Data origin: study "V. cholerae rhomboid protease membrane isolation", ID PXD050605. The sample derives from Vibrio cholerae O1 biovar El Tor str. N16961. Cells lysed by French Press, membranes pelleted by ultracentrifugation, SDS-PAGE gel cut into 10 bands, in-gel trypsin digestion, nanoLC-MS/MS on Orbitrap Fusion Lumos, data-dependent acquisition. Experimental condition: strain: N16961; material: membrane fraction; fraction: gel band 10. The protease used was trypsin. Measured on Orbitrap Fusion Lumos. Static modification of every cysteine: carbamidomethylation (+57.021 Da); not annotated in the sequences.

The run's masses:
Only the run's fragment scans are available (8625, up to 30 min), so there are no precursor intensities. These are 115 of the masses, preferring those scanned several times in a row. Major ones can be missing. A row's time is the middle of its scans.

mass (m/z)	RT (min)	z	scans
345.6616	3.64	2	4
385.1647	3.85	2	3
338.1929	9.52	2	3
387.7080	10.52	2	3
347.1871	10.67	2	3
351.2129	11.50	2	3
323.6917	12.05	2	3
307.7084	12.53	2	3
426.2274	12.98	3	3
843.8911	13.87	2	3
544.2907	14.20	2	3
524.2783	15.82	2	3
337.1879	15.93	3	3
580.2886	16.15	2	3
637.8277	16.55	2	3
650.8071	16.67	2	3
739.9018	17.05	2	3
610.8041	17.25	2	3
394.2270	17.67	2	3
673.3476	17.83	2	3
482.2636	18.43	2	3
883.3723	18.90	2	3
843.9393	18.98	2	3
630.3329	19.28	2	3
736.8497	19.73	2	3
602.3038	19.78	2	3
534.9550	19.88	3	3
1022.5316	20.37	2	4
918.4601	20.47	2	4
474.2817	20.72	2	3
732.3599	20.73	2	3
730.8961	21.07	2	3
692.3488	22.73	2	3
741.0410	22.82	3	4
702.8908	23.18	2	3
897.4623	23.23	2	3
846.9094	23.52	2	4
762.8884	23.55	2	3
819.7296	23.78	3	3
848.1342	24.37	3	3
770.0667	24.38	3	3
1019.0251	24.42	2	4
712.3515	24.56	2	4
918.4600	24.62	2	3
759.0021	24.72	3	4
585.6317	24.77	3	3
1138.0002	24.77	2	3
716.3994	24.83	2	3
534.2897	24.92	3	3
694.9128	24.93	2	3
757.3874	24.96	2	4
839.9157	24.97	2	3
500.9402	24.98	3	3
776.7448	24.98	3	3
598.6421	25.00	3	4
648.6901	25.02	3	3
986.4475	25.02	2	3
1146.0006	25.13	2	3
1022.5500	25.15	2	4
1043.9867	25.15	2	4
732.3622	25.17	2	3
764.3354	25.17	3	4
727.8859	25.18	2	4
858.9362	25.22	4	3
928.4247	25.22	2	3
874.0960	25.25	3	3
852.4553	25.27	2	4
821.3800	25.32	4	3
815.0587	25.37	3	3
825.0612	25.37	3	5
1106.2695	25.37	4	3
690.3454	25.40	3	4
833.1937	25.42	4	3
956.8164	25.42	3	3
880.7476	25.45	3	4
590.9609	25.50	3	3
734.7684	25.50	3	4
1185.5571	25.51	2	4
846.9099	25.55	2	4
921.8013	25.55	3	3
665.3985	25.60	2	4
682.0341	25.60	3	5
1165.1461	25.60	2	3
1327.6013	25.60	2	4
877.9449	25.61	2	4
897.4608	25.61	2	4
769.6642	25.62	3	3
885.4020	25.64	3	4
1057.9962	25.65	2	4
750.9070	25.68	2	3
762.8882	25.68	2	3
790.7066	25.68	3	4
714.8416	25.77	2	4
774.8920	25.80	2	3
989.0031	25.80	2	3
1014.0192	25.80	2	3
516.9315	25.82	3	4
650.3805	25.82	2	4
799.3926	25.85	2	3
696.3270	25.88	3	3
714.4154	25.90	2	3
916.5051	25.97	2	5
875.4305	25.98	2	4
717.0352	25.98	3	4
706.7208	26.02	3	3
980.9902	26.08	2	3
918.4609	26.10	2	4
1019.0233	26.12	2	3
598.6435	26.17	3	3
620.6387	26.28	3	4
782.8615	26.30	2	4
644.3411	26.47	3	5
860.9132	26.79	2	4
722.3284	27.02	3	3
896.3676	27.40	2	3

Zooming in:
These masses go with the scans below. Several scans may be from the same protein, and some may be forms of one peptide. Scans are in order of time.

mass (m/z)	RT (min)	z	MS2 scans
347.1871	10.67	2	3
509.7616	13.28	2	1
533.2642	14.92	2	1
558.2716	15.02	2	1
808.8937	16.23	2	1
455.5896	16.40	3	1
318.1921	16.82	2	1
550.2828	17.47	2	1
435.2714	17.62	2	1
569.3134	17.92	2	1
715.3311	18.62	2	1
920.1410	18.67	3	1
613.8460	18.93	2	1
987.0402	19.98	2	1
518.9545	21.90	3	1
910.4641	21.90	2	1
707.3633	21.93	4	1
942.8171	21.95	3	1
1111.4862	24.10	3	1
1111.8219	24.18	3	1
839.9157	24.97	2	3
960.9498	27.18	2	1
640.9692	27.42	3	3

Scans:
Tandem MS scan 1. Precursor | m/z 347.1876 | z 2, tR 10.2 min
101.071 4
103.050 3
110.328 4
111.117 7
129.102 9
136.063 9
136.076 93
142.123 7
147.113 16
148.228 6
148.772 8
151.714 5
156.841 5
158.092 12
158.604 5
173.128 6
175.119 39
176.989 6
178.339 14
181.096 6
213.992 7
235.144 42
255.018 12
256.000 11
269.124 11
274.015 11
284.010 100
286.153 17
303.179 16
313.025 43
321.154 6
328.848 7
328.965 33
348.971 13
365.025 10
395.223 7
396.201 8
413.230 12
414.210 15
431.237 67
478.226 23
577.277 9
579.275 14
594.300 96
Sequence: unassigned

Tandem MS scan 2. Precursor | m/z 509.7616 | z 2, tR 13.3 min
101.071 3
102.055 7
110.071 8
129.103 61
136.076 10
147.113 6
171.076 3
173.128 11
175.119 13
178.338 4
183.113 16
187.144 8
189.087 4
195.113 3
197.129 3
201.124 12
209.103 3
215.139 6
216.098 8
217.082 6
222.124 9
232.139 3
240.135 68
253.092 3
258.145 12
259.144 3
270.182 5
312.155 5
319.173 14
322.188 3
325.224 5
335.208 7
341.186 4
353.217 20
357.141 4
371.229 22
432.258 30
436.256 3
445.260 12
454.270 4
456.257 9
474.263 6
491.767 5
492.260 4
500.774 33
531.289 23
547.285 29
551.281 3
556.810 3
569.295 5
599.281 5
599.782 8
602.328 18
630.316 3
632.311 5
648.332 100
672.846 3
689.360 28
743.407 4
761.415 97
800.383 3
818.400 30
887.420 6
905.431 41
Sequence: ISESAGGIER, secure
From: Methyl-accepting chemotaxis protein (VC_1403, Q9KS57)
Peak assignments: 102.055 (imm. E); 173.128 (a2); 175.119 (y1); 183.113 (b2-H2O); 201.124 (b2); 216.098 (int(SAG)); 312.155 (b3-H2O); 456.257 (y4-H2O); 474.263 (y4); 531.289 (y5); 602.328 (y6); 689.360 (y7); 800.383 (y8-H2O); 818.400 (y8); 887.420 (y9-H2O); 905.431 (y9)
Further peaks fit a co-eluting peptide: EKITDISGR [z=2] - 232.139 (y2); 258.145 (b2); 319.173 (y3); 371.229 (b3); 432.258 (y4); 547.285 (y5); 648.332 (y6); 761.415 (y7)

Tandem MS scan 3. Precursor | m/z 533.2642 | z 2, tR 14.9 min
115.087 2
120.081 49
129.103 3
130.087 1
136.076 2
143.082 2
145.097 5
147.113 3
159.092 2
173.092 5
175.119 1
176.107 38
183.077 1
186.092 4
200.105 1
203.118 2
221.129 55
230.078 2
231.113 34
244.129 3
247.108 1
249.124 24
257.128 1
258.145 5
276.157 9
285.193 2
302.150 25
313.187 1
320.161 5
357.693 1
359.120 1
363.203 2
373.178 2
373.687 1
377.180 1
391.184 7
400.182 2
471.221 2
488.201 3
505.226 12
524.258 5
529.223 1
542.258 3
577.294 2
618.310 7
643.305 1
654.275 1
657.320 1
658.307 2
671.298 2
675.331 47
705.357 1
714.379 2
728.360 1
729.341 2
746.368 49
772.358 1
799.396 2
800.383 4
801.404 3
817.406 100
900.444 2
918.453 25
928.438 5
Sequence: FTAAGLNDEK, secure
From: Outer membrane protein OmpA (VC_2213, H9L4R9)
Peak assignments: 115.087 (int(AA-CO)); 120.081 (imm. F); 129.103 (y1-H2O); 130.087 (y1-NH3); 143.082 (int(AA)); 145.097 (int(TA-CO)); 147.113 (y1); 173.092 (int(TA)); 200.105 (int(AAG)); 221.129 (a2); 230.078 (int(ND)); 231.113 (b2-H2O); 244.129 (int(TAA)); 249.124 (b2); 258.145 (y2-H2O); 276.157 (y2); 302.150 (b3-H2O); 313.187 (int(AAGL)); 320.161 (b3); 359.120 (int(NDE)); 373.687 (y7²⁺); 391.184 (y3); 400.182 (int(GLND)); 488.201 (y4-NH3); 505.226 (y4); 524.258 (precursor-H2O²⁺); 618.310 (y5); 657.320 (y6-H2O); 675.331 (y6); 728.360 (y7-H2O); 729.341 (y7-NH3); 746.368 (y7); 772.358 (b8-H2O); 799.396 (y8-H2O); 800.383 (y8-NH3); 817.406 (y8); 900.444 (y9-H2O); 918.453 (y9)

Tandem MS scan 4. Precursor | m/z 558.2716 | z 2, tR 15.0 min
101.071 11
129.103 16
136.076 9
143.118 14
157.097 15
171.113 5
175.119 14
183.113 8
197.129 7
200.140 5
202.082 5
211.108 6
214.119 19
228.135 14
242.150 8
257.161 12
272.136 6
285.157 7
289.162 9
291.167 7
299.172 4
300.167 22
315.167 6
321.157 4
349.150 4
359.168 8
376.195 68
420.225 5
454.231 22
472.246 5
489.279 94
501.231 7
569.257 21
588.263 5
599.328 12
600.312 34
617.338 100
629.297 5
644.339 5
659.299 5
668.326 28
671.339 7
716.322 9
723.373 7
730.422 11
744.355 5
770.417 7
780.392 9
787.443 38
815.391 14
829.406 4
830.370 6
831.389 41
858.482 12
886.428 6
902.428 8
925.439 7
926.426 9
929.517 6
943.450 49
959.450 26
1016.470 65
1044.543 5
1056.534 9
Sequence: VGGAYVDYGSK, secure
From: Outer membrane protein OmpA (VC_2213, H9L4R9)
Peak assignments: 129.103 (a2); 136.076 (imm. Y); 157.097 (b2); 214.119 (b3); 257.161 (a4); 285.157 (b4); 291.167 (y3); 349.150 (int(GGAY)); 454.231 (y4); 569.257 (y5); 668.326 (y6); 831.389 (y7); 902.428 (y8); 959.450 (y9); 1016.470 (y10)
Further peaks fit a co-eluting peptide: INSAKDDAAGLQISNR [z=3] - 175.119 (y1); 228.135 (b2); 289.162 (y2); 315.167 (b3); 376.195 (y3); 489.279 (y4); 617.338 (y5); 730.422 (y6); 744.355 (b7); 787.443 (y7); 815.391 (b8); 858.482 (y8); 886.428 (b9); 929.517 (y9); 943.450 (b10); 1044.543 (y10); 1056.534 (b11)

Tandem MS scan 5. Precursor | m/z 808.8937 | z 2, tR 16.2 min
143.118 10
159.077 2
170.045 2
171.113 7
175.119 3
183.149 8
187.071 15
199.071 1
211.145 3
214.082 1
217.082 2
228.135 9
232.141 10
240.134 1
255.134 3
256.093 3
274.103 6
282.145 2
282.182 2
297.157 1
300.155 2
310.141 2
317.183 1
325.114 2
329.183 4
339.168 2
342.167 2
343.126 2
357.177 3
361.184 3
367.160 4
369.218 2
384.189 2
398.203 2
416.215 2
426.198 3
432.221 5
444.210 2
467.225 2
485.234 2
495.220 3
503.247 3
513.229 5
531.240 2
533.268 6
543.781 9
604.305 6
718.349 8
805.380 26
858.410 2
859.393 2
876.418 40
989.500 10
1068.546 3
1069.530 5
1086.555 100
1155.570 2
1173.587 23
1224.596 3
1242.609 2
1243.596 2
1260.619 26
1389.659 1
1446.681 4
Sequence: GLGESSPIASNATAEGR, secure
From: Outer membrane protein OmpA (VC_2213, H9L4R9)
Peak assignments: 143.118 (a2); 159.077 (int(AS)); 171.113 (b2); 175.119 (y1); 183.149 (int(PI-CO)); 187.071 (int(GE)); 199.071 (int(ES-H2O)); 211.145 (int(PI)); 217.082 (int(ES)); 228.135 (b3); 232.141 (y2); 256.093 (int(GES-H2O)); 274.103 (int(GES)); 282.145 (int(LGE-H2O)); 282.182 (int(PIA)); 300.155 (int(LGE)); 329.183 (a4); 339.168 (b4-H2O); 357.177 (b4); 361.184 (y3); 416.215 (a5); 426.198 (b5-H2O); 432.221 (y4); 444.210 (b5); 503.247 (a6); 513.229 (b6-H2O); 531.240 (b6); 533.268 (y5); 543.781 (y11²⁺); 604.305 (y6); 718.349 (y7); 805.380 (y8); 858.410 (y9-H2O); 859.393 (y9-NH3); 876.418 (y9); 989.500 (y10); 1068.546 (y11-H2O); 1069.530 (y11-NH3); 1086.555 (y11); 1155.570 (y12-H2O); 1173.587 (y12); 1242.609 (y13-H2O); 1243.596 (y13-NH3); 1260.619 (y13); 1389.659 (y14); 1446.681 (y15)

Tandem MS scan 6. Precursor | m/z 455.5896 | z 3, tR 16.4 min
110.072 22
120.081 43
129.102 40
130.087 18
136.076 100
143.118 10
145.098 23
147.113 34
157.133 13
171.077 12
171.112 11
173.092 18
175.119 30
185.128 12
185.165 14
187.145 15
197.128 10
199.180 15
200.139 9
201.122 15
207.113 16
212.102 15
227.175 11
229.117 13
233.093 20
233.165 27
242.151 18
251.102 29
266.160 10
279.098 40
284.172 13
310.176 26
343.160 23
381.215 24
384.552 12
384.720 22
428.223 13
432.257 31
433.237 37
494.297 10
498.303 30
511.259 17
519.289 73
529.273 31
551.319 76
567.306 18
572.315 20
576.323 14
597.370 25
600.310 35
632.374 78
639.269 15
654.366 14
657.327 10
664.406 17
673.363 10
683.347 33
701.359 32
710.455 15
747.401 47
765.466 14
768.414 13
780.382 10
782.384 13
Sequence: ARAETATLGIAYK, secure
From: Outer membrane protein OmpA (VC_2213, H9L4R9)
Peak assignments: 129.102 (y1-H2O); 130.087 (y1-NH3); 136.076 (imm. Y); 147.113 (y1); 242.151 (int(GIA)); 310.176 (y2); 381.215 (y3); 428.223 (b4); 494.297 (y4); 511.259 (b5-H2O); 519.289 (b11-H2O²⁺); 529.273 (b5); 551.319 (y5); 572.315 (a6); 600.310 (b6); 664.406 (y6); 673.363 (a7); 683.347 (b7-H2O); 701.359 (b7)

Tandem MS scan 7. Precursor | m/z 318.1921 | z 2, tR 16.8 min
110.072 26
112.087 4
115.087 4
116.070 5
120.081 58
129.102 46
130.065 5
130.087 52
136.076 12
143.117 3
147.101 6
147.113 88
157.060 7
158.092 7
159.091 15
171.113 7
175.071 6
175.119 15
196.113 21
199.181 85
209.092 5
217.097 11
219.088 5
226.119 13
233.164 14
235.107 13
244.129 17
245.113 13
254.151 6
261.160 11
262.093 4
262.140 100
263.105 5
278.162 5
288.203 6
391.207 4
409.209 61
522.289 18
Sequence: no peptide assigned

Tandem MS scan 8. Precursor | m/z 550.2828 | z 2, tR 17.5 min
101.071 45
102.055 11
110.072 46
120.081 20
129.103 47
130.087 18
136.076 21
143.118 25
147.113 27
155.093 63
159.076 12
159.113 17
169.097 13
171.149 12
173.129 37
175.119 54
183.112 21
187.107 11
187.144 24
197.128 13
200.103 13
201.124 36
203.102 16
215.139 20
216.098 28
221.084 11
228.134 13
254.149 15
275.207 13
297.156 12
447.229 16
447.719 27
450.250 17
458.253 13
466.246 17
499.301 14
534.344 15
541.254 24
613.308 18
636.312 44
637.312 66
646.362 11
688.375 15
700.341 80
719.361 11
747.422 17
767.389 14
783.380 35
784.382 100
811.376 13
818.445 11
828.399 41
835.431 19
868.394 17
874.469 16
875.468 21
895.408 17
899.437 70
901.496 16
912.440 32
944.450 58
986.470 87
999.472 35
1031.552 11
Sequence: ISAQSFYQR, secure
From: Type II secretion system protein H (epsH, P45774)
Peak assignments: 101.071 (imm. Q); 120.081 (imm. F); 136.076 (imm. Y); 173.129 (a2); 175.119 (y1); 183.112 (b2-H2O); 201.124 (b2); 254.149 (b3-H2O); 466.246 (y3); 613.308 (y4); 700.341 (y5); 811.376 (y6-NH3); 828.399 (y6); 899.437 (y7); 986.470 (y8)

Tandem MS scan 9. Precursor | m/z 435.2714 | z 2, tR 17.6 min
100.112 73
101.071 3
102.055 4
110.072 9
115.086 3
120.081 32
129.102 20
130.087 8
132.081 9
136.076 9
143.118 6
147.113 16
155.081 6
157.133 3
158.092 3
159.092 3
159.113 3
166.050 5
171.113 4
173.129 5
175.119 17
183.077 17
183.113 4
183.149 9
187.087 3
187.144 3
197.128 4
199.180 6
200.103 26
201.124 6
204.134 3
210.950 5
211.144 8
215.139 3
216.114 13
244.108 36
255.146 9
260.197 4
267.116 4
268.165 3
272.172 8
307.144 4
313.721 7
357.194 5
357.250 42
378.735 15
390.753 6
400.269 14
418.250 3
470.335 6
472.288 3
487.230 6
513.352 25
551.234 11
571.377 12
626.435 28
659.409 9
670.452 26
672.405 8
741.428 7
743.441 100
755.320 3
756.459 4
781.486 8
Sequence: GWLIKPR, secure
From: Flavohemoglobin expression-modulating QEGLA motif protein (VC_A1023, Q9KKS7)
Peak assignments: 158.092 (y1-NH3); 159.092 (imm. W); 175.119 (y1); 216.114 (a2); 244.108 (b2); 255.146 (y2-NH3); 272.172 (y2); 313.721 (y5²⁺); 357.194 (b3); 400.269 (y3); 513.352 (y4); 626.435 (y5)

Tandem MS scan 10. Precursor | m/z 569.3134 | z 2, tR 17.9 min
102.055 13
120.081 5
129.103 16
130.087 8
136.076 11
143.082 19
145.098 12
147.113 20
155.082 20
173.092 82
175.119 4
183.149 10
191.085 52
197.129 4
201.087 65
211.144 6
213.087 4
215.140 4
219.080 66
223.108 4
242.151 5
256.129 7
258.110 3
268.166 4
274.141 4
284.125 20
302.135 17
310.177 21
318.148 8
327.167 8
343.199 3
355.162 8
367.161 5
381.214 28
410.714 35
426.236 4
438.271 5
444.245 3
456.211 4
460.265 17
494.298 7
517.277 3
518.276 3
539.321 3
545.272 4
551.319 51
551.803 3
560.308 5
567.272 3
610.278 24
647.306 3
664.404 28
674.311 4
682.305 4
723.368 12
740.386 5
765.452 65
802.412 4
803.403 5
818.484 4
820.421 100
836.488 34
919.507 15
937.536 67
Compared with scan 6, this peptide measures about 227.13 Da lighter. The peaks in common include that scan's y1, y2, y3, y4, y5 and y6. Moved by the same mass: scan 6's b4 to 201.087 (b2 here), b5 to 302.135 (b3 here).
Sequence: AETATLGIAYK, secure
From: Outer membrane protein OmpA (VC_2213, H9L4R9)
Peak assignments: 102.055 (imm. E); 129.103 (y1-H2O); 130.087 (y1-NH3); 136.076 (imm. Y); 147.113 (y1); 173.092 (a2); 197.129 (int(TL-H2O)); 201.087 (b2); 215.140 (int(TL)); 242.151 (int(GIA)); 274.141 (a3); 284.125 (b3-H2O); 302.135 (b3); 310.177 (y2); 343.199 (int(ATLG)); 355.162 (b4-H2O); 381.214 (y3); 456.211 (b5-H2O); 460.265 (y9-H2O²⁺); 494.298 (y4); 551.319 (y5); 560.308 (precursor-H2O²⁺); 664.404 (y6); 765.452 (y7); 818.484 (y8-H2O); 836.488 (y8); 937.536 (y9)

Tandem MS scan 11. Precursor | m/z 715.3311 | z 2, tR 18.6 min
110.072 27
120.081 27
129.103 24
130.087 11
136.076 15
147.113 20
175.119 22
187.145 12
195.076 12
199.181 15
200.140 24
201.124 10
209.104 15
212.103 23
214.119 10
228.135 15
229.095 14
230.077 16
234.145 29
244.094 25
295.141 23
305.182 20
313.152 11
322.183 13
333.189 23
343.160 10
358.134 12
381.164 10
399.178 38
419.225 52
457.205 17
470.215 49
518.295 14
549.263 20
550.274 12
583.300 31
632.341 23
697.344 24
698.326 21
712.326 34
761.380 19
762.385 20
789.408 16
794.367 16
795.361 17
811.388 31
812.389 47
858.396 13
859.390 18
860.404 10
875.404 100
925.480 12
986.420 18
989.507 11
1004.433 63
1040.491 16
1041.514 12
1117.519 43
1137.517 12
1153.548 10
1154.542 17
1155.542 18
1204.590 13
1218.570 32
Sequence: NPTLEYYTDSAR, secure
From: histidine kinase (VC_1445, Q9KS16)
Peak assignments: 136.076 (imm. Y); 175.119 (y1); 195.076 (b2-NH3); 212.103 (b2); 295.141 (b3-H2O); 313.152 (b3); 333.189 (y3); 549.263 (y5); 712.326 (y6); 986.420 (y8-H2O); 1004.433 (y8); 1117.519 (y9); 1218.570 (y10)
Further peaks fit a co-eluting peptide: FNHAINNLDNINENVNASK [z=3] - 147.113 (y1); 234.145 (y2); 305.182 (y3); 399.178 (b3); 419.225 (y4); 470.215 (b4); 518.295 (y5); 583.300 (b5); 632.341 (y6); 697.344 (b6); 761.380 (y7); 811.388 (b7); 1153.548 (b10)

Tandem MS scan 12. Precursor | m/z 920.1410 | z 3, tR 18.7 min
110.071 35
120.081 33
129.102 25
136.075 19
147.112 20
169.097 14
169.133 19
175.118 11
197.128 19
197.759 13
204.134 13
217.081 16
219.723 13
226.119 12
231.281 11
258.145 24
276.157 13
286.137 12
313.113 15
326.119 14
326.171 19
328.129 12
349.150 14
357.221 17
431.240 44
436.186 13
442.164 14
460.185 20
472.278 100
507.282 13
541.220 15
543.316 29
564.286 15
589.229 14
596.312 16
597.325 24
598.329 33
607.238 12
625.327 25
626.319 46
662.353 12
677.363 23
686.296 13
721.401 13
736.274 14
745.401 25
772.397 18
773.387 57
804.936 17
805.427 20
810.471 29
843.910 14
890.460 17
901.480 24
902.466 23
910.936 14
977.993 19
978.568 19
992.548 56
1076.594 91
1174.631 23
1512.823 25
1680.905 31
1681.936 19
Sequence: FGGSEEPAPVVEQRPAEPAPVAAPVEK, probable
From: Outer membrane protein OmpA (VC_2213, H9L4R9)
Peak assignments: 120.081 (imm. F); 129.102 (y1-H2O); 147.112 (y1); 258.145 (y2-H2O); 276.157 (y2); 326.171 (int(PVE)); 349.150 (b4); 460.185 (b5-H2O); 472.278 (y4); 543.316 (y5); 589.229 (b6-H2O); 597.325 (y6-NH3); 607.238 (b6); 810.471 (y8); 978.568 (y10); 992.548 (y19²⁺); 1076.594 (y21²⁺)

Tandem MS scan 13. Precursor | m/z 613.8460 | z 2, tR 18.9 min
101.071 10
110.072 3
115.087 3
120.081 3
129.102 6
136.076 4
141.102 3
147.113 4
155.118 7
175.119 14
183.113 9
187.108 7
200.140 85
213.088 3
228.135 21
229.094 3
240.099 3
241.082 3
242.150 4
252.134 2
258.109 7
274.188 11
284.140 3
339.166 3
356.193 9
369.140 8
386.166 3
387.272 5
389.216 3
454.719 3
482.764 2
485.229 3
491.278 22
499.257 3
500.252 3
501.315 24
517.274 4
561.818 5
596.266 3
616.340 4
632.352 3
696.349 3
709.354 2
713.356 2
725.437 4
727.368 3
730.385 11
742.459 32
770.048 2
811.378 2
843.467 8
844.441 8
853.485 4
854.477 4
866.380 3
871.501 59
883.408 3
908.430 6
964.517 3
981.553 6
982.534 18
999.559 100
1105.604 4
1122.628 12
Sequence: NIQEQINIVR, secure
From: Methyl-accepting chemotaxis protein (VC_1403, Q9KS57)
Peak assignments: 101.071 (imm. Q); 175.119 (y1); 200.140 (a2); 228.135 (b2); 240.099 (int(QE-H2O)); 242.150 (int(IQ)); 258.109 (int(QE)); 274.188 (y2); 339.166 (b3-NH3); 356.193 (b3); 386.166 (int(QEQ)); 387.272 (y3); 491.278 (y8-H2O²⁺); 501.315 (y4); 596.266 (b5-NH3); 709.354 (b6-NH3); 725.437 (y6-NH3); 742.459 (y6); 853.485 (y7-H2O); 854.477 (y7-NH3); 871.501 (y7); 981.553 (y8-H2O); 982.534 (y8-NH3); 999.559 (y8)
Further peaks fit a co-eluting peptide: NNENKPWIINVQNQK [z=3] - 147.113 (y1); 229.094 (b2); 389.216 (y3); 517.274 (y4); 616.340 (y5); 730.385 (y6); 843.467 (y7); 883.408 (b7)

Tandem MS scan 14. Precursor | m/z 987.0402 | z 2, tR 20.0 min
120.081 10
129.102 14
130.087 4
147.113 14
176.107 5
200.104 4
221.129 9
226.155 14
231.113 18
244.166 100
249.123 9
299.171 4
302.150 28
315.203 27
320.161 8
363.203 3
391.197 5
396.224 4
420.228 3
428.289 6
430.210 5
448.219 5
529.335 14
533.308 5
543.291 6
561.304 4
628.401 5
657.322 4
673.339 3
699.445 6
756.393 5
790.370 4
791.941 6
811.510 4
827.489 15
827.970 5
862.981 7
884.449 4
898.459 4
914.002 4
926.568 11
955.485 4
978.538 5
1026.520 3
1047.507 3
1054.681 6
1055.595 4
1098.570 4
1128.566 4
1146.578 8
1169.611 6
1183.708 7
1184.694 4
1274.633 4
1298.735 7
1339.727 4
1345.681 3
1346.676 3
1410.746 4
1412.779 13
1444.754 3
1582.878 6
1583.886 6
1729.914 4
Relative to scan 3, the neutral mass is about 907.55 Da heavier. The peaks in common include scan 3's b2, b3 and y1. Shifted by that mass: scan 3's y2 to 1183.708 (y11 here), y3 to 1298.735 (y12 here), y4 to 1412.779 (y13 here), y6 to 1582.878 (y15 here).
Sequence: FTAAGLNDEKVQAVTLAPK, secure
From: Outer membrane protein OmpA (VC_2213, H9L4R9)
Peak assignments: 120.081 (imm. F); 129.102 (y1-H2O); 130.087 (y1-NH3); 147.113 (y1); 200.104 (int(QA)); 221.129 (a2); 226.155 (y2-H2O); 231.113 (b2-H2O); 244.166 (y2); 249.123 (b2); 299.171 (int(VQA)); 302.150 (b3-H2O); 315.203 (y3); 320.161 (b3); 363.203 (a4); 391.197 (b4); 420.228 (a5); 428.289 (y4); 430.210 (b5-H2O); 448.219 (b5); 529.335 (y5); 533.308 (a6); 543.291 (b6-H2O); 561.304 (b6); 628.401 (y6); 673.339 (b13²⁺); 699.445 (y7); 790.370 (b8); 791.941 (y15²⁺); 827.489 (y8); 862.981 (y17²⁺); 926.568 (y9); 978.538 (precursor-NH3²⁺); 1047.507 (b10); 1128.566 (b11-H2O); 1146.578 (b11); 1183.708 (y11); 1274.633 (b12); 1298.735 (y12); 1345.681 (b13); 1346.676 (b13+i); 1412.779 (y13); 1444.754 (b14); 1582.878 (y15); 1583.886 (y15+i); 1729.914 (b17)

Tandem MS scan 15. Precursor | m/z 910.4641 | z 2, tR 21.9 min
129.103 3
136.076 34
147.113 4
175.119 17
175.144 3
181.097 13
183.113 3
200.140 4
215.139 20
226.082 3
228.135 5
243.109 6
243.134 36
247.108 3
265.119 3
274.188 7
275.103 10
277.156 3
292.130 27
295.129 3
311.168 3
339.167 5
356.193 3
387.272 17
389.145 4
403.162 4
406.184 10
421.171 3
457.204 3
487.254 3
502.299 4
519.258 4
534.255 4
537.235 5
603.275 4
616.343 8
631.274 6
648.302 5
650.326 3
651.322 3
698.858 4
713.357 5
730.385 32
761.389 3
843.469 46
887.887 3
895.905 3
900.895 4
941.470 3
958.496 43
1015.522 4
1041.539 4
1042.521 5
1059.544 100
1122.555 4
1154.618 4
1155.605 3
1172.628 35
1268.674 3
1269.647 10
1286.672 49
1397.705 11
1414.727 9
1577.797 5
Sequence: LEYQNLTDINNDIVR, secure
From: Outer membrane protein OmpA (VC_2213, H9L4R9)
Peak assignments: 136.076 (imm. Y); 175.119 (y1); 200.140 (int(NL-CO)); 215.139 (a2); 228.135 (int(NL)); 243.109 (int(QN)); 243.134 (b2); 274.188 (y2); 292.130 (int(YQ)); 356.193 (int(QNL)); 387.272 (y3); 403.162 (int(EYQ-H2O)); 421.171 (int(EYQ)); 457.204 (int(DINN)); 502.299 (y4); 519.258 (int(YQNL)); 534.255 (b4); 616.343 (y5); 631.274 (b5-NH3); 648.302 (b5); 698.858 (y12-H2O²⁺); 713.357 (y6-NH3); 730.385 (y6); 761.389 (b6); 843.469 (y7); 941.470 (y8-NH3); 958.496 (y8); 1041.539 (y9-H2O); 1042.521 (y9-NH3); 1059.544 (y9); 1154.618 (y10-H2O); 1155.605 (y10-NH3); 1172.628 (y10); 1269.647 (y11-NH3); 1286.672 (y11); 1397.705 (y12-NH3); 1414.727 (y12); 1577.797 (y13)

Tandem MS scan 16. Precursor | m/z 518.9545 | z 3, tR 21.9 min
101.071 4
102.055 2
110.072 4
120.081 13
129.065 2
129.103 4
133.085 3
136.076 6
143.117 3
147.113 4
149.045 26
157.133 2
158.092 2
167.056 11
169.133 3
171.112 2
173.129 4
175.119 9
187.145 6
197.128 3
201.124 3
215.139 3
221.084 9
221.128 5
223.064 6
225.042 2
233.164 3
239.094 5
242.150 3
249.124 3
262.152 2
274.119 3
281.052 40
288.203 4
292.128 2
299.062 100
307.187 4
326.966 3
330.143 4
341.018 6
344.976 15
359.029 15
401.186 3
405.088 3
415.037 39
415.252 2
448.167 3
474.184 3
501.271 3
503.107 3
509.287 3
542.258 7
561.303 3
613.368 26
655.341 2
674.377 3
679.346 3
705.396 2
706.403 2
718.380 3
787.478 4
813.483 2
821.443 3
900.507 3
Sequence: QEAAAAISSLPVELR, probable
From: DamX-related protein (VC_A0573, Q9KM16)
Peak assignments: 101.071 (a1); 102.055 (imm. E); 158.092 (y1-NH3); 175.119 (y1); 288.203 (y2); 307.187 (y5²⁺); 542.258 (b6); 613.368 (y5); 655.341 (b7); 813.483 (y7); 900.507 (y8)

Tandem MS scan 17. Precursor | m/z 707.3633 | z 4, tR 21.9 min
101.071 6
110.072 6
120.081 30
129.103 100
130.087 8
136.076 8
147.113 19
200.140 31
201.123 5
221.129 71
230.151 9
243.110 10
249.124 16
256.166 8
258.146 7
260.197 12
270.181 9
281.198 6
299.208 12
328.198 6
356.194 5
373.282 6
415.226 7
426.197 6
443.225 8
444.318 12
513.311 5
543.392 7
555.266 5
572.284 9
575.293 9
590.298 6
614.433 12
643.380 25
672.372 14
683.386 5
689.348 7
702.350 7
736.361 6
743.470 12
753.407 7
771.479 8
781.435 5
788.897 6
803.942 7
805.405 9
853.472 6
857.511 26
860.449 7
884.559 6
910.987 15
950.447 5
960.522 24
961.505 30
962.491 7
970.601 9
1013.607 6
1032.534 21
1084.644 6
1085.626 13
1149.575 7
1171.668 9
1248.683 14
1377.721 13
Sequence: TFTFQHLDSSTFATASAELKPATVQK, probable
From: Outer membrane protein OmpA (VC_2213, H9L4R9)
Peak assignments: 101.071 (imm. Q); 110.072 (imm. H); 120.081 (imm. F); 129.103 (y1-H2O); 130.087 (y1-NH3); 147.113 (y1); 221.129 (a2); 249.124 (b2); 258.146 (y2-NH3); 643.380 (y6); 672.372 (y13²⁺); 771.479 (y7); 781.435 (y15²⁺); 884.559 (y8); 1013.607 (y9); 1084.644 (y10); 1171.668 (y11)

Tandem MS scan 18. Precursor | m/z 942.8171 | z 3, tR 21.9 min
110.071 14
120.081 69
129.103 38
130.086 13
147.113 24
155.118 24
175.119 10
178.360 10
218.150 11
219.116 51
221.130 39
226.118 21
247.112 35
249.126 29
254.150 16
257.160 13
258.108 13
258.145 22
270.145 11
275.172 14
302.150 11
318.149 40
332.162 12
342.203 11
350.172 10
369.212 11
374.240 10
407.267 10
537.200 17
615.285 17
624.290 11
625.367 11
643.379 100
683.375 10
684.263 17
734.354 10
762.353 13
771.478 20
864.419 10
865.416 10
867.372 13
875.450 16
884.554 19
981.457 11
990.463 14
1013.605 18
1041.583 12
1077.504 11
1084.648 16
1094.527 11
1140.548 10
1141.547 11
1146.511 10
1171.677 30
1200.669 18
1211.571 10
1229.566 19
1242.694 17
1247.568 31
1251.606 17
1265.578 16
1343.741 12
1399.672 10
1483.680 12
The same neutral mass as scan 17, in a different charge state and at about the same time. Recurring here: scan 17's b2, y1, y6, y7, y8, y9, y10 and y11.
Sequence: TFTFQHLDSSTFATASAELKPATVQK, secure
From: Outer membrane protein OmpA (VC_2213, H9L4R9)
Peak assignments: 110.071 (imm. H); 120.081 (imm. F); 129.103 (y1-H2O); 130.086 (y1-NH3); 147.113 (y1); 221.130 (a2); 249.126 (b2); 257.160 (y2-H2O); 258.145 (y2-NH3); 270.145 (int(PAT)); 275.172 (y2); 332.162 (b3-H2O); 350.172 (b3); 369.212 (int(PATV)); 374.240 (y3); 624.290 (b11-H2O²⁺); 625.367 (y6-H2O); 643.379 (y6); 762.353 (b6); 771.478 (y7); 875.450 (b7); 884.554 (y8); 990.463 (b8); 1013.605 (y9); 1077.504 (b9); 1084.648 (y10); 1146.511 (b10-H2O); 1171.677 (y11); 1242.694 (y12); 1247.568 (b11-H2O); 1265.578 (b11); 1343.741 (y13); 1483.680 (b13)

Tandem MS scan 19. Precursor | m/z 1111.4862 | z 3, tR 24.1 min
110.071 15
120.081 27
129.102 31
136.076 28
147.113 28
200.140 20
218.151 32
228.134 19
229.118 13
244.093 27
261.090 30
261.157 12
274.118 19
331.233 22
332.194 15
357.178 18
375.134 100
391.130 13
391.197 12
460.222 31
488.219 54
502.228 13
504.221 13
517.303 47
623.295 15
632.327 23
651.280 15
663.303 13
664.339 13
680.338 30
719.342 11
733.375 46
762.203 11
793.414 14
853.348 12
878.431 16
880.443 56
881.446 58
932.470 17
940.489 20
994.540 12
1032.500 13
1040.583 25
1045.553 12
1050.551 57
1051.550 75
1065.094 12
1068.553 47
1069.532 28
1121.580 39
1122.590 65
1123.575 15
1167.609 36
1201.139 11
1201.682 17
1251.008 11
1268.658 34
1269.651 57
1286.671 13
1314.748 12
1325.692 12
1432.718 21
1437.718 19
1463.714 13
Sequence: SWLDDACLAGQSCEDDDQVVGAFLGYQANK, probable
From: Outer membrane protein OmpA (VC_2213, H9L4R9)
Peak assignments: 120.081 (imm. F); 129.102 (y1-H2O); 136.076 (imm. Y); 147.113 (y1); 261.157 (y2); 274.118 (b2); 332.194 (y3); 502.228 (b4); 663.303 (y6-NH3); 680.338 (y6); 793.414 (y7); 940.489 (y8); 1068.553 (y10); 1167.609 (y11)

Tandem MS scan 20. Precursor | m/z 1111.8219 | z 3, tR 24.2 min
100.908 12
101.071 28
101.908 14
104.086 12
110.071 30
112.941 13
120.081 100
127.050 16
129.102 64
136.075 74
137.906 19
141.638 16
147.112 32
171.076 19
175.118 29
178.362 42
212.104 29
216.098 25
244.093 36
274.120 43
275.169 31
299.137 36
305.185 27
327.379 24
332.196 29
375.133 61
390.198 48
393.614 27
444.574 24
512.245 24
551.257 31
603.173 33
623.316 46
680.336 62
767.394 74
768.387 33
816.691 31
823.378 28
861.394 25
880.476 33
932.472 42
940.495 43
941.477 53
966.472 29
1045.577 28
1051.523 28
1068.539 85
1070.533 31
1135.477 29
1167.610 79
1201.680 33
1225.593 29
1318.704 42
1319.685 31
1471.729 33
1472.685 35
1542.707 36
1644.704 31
Sequence: SWLDDACLAGQSCEDDDQVVGAFLGYQANK picked at isotope +1, probable
From: Outer membrane protein OmpA (VC_2213, H9L4R9)
Peak assignments: 101.071 (imm. Q); 120.081 (imm. F); 129.102 (y1-H2O); 136.075 (imm. Y); 147.112 (y1); 274.120 (b2); 332.196 (y3); 623.316 (y5); 680.336 (y6); 861.394 (y16-H2O²⁺); 940.495 (y8); 1051.523 (y10-NH3); 1068.539 (y10); 1167.610 (y11)

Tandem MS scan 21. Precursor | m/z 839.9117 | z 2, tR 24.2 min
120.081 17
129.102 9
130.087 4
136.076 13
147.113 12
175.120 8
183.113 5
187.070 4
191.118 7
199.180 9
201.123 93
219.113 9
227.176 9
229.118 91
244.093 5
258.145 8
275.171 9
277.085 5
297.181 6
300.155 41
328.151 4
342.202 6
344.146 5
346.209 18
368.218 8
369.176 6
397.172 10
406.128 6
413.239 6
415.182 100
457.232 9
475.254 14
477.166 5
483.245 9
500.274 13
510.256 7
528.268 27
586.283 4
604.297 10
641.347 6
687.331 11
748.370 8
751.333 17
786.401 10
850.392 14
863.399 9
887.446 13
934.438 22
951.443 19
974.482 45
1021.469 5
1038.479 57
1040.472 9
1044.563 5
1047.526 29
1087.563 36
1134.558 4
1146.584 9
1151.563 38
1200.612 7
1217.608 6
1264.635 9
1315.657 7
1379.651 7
Sequence: DLADILSTVM[Oxidation]EEAQK, secure
From: Methyl-accepting chemotaxis protein (VC_1403, Q9KS57)
Peak assignments: 129.102 (y1-H2O); 130.087 (y1-NH3); 147.113 (y1); 187.070 (int(AD)); 199.180 (int(IL-CO)); 201.123 (a2); 227.176 (int(IL)); 229.118 (b2); 258.145 (y2-NH3); 275.171 (y2); 277.085 (int(M[Oxidation]E)); 300.155 (b3); 342.202 (int(DIL)); 346.209 (y3); 397.172 (b4-H2O); 406.128 (int(M[Oxidation]EE)); 413.239 (int(LADI)); 415.182 (b4); 457.232 (y4-H2O); 475.254 (y4); 477.166 (int(M[Oxidation]EEA)); 500.274 (a5); 510.256 (b5-H2O); 528.268 (b5); 586.283 (y5-H2O); 604.297 (y5); 641.347 (b6); 687.331 (y6-CH4SO); 751.333 (y6); 786.401 (y7-CH4SO); 850.392 (y7); 887.446 (y8-CH4SO); 951.443 (y8); 974.482 (y9-CH4SO); 1021.469 (y9-NH3); 1038.479 (y9); 1087.563 (y10-CH4SO); 1151.563 (y10); 1264.635 (y11); 1379.651 (y12)

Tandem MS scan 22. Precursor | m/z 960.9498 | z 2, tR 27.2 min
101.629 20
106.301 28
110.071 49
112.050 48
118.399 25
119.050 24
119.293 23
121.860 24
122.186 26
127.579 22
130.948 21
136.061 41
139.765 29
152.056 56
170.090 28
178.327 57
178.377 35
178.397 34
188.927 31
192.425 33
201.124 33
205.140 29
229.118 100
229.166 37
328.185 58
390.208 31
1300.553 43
Sequence: VEVVGHTDSTGSEAYNQK, uncertain
From: Outer membrane protein OmpA (VC_2213, H9L4R9), if the peptide is right
Peak assignments: 110.071 (imm. H); 201.124 (a2); 229.118 (b2); 328.185 (b3); 1300.553 (y12)

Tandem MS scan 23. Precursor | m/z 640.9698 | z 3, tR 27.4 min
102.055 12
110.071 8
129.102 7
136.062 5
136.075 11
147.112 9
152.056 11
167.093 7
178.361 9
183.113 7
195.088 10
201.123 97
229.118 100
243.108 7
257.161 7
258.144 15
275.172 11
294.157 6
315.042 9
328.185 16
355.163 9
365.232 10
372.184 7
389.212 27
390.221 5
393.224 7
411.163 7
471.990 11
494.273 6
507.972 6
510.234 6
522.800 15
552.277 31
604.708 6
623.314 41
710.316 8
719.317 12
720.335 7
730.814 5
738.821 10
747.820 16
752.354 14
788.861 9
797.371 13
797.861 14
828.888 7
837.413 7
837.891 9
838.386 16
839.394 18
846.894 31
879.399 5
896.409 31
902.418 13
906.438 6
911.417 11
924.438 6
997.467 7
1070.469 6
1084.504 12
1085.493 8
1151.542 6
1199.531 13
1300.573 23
Sequence: VEVVGHTDSTGSEAYNQK, secure
From: Outer membrane protein OmpA (VC_2213, H9L4R9)
Peak assignments: 102.055 (imm. E); 110.071 (imm. H); 129.102 (y1-H2O); 136.075 (imm. Y); 147.112 (y1); 167.093 (int(GH-CO)); 195.088 (int(GH)); 201.123 (a2); 229.118 (b2); 243.108 (int(NQ)); 257.161 (y2-H2O); 258.144 (y2-NH3); 275.172 (y2); 294.157 (int(VGH)); 328.185 (b3); 372.184 (y3-NH3); 389.212 (y3); 393.224 (int(VVGH)); 411.163 (int(GHTD)); 552.277 (y4); 623.314 (y5); 710.316 (y13-H2O²⁺); 719.317 (y13²⁺); 738.821 (y14-H2O²⁺); 747.820 (y14²⁺); 752.354 (y6); 788.861 (y15-NH3²⁺); 797.371 (y15²⁺); 837.413 (b8); 837.891 (y16-H2O²⁺); 838.386 (y16-NH3²⁺); 839.394 (y7); 846.894 (y16²⁺); 879.399 (y8-NH3); 896.409 (y8); 902.418 (y17-H2O²⁺); 906.438 (b9-H2O); 911.417 (y17²⁺); 924.438 (b9); 997.467 (y9); 1084.504 (y10); 1151.542 (b12-H2O); 1199.531 (y11); 1300.573 (y12)

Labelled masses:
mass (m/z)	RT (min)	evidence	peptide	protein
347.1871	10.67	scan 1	unknown	-
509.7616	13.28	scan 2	ISESAGGIER	Methyl-accepting chemotaxis protein (Q9KS57)
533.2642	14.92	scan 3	FTAAGLNDEK	Outer membrane protein OmpA (H9L4R9)
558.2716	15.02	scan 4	VGGAYVDYGSK	Outer membrane protein OmpA (H9L4R9)
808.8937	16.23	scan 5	GLGESSPIASNATAEGR	Outer membrane protein OmpA (H9L4R9)
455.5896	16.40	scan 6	ARAETATLGIAYK	Outer membrane protein OmpA (H9L4R9)
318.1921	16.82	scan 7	unknown	-
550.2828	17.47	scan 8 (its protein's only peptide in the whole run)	ISAQSFYQR	epsH (rests on one peptide)
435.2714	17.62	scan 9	GWLIKPR	Flavohemoglobin expression-modulating QEGLA motif protein (Q9KKS7)
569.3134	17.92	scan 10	AETATLGIAYK	Outer membrane protein OmpA (H9L4R9)
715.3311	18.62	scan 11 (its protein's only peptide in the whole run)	NPTLEYYTDSAR	histidine kinase (Q9KS16) (rests on one peptide)
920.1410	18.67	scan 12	FGGSEEPAPVVEQRPAEPAPVAAPVEK	Outer membrane protein OmpA (H9L4R9)
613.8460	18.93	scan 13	NIQEQINIVR	Methyl-accepting chemotaxis protein (Q9KS57)
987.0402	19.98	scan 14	FTAAGLNDEKVQAVTLAPK	Outer membrane protein OmpA (H9L4R9)
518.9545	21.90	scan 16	QEAAAAISSLPVELR	DamX-related protein (Q9KM16)
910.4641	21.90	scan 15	LEYQNLTDINNDIVR	Outer membrane protein OmpA (H9L4R9)
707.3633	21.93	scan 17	TFTFQHLDSSTFATASAELKPATVQK	Outer membrane protein OmpA (H9L4R9)
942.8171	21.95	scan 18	TFTFQHLDSSTFATASAELKPATVQK	Outer membrane protein OmpA (H9L4R9)
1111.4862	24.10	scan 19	SWLDDACLAGQSCEDDDQVVGAFLGYQANK	Outer membrane protein OmpA (H9L4R9)
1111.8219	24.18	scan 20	SWLDDACLAGQSCEDDDQVVGAFLGYQANK picked at isotope +1	Outer membrane protein OmpA (H9L4R9)
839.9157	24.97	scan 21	DLADILSTVM[Oxidation]EEAQK	Methyl-accepting chemotaxis protein (Q9KS57)
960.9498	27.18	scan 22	VEVVGHTDSTGSEAYNQK (uncertain)	Outer membrane protein OmpA (H9L4R9), if the peptide is right
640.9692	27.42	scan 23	VEVVGHTDSTGSEAYNQK	Outer membrane protein OmpA (H9L4R9)

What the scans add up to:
- Scans 2, 13 and 21: 3 peptides of Methyl-accepting chemotaxis protein (VC_1403, Q9KS57). These scans cover residues 525-534, 536-550 and 575-584 of its 641 residues.
- Scans 3, 4, 5, 6, 10, 12, 14, 15, 17, 18, 19, 20 and 23: 11 peptides of Outer membrane protein OmpA (VC_2213, H9L4R9). These scans cover residues 32-61, 75-93, 108-118, 141-195, 201-226, 242-259 and 286-302 of its 321 residues. Scan 22 may belong here too.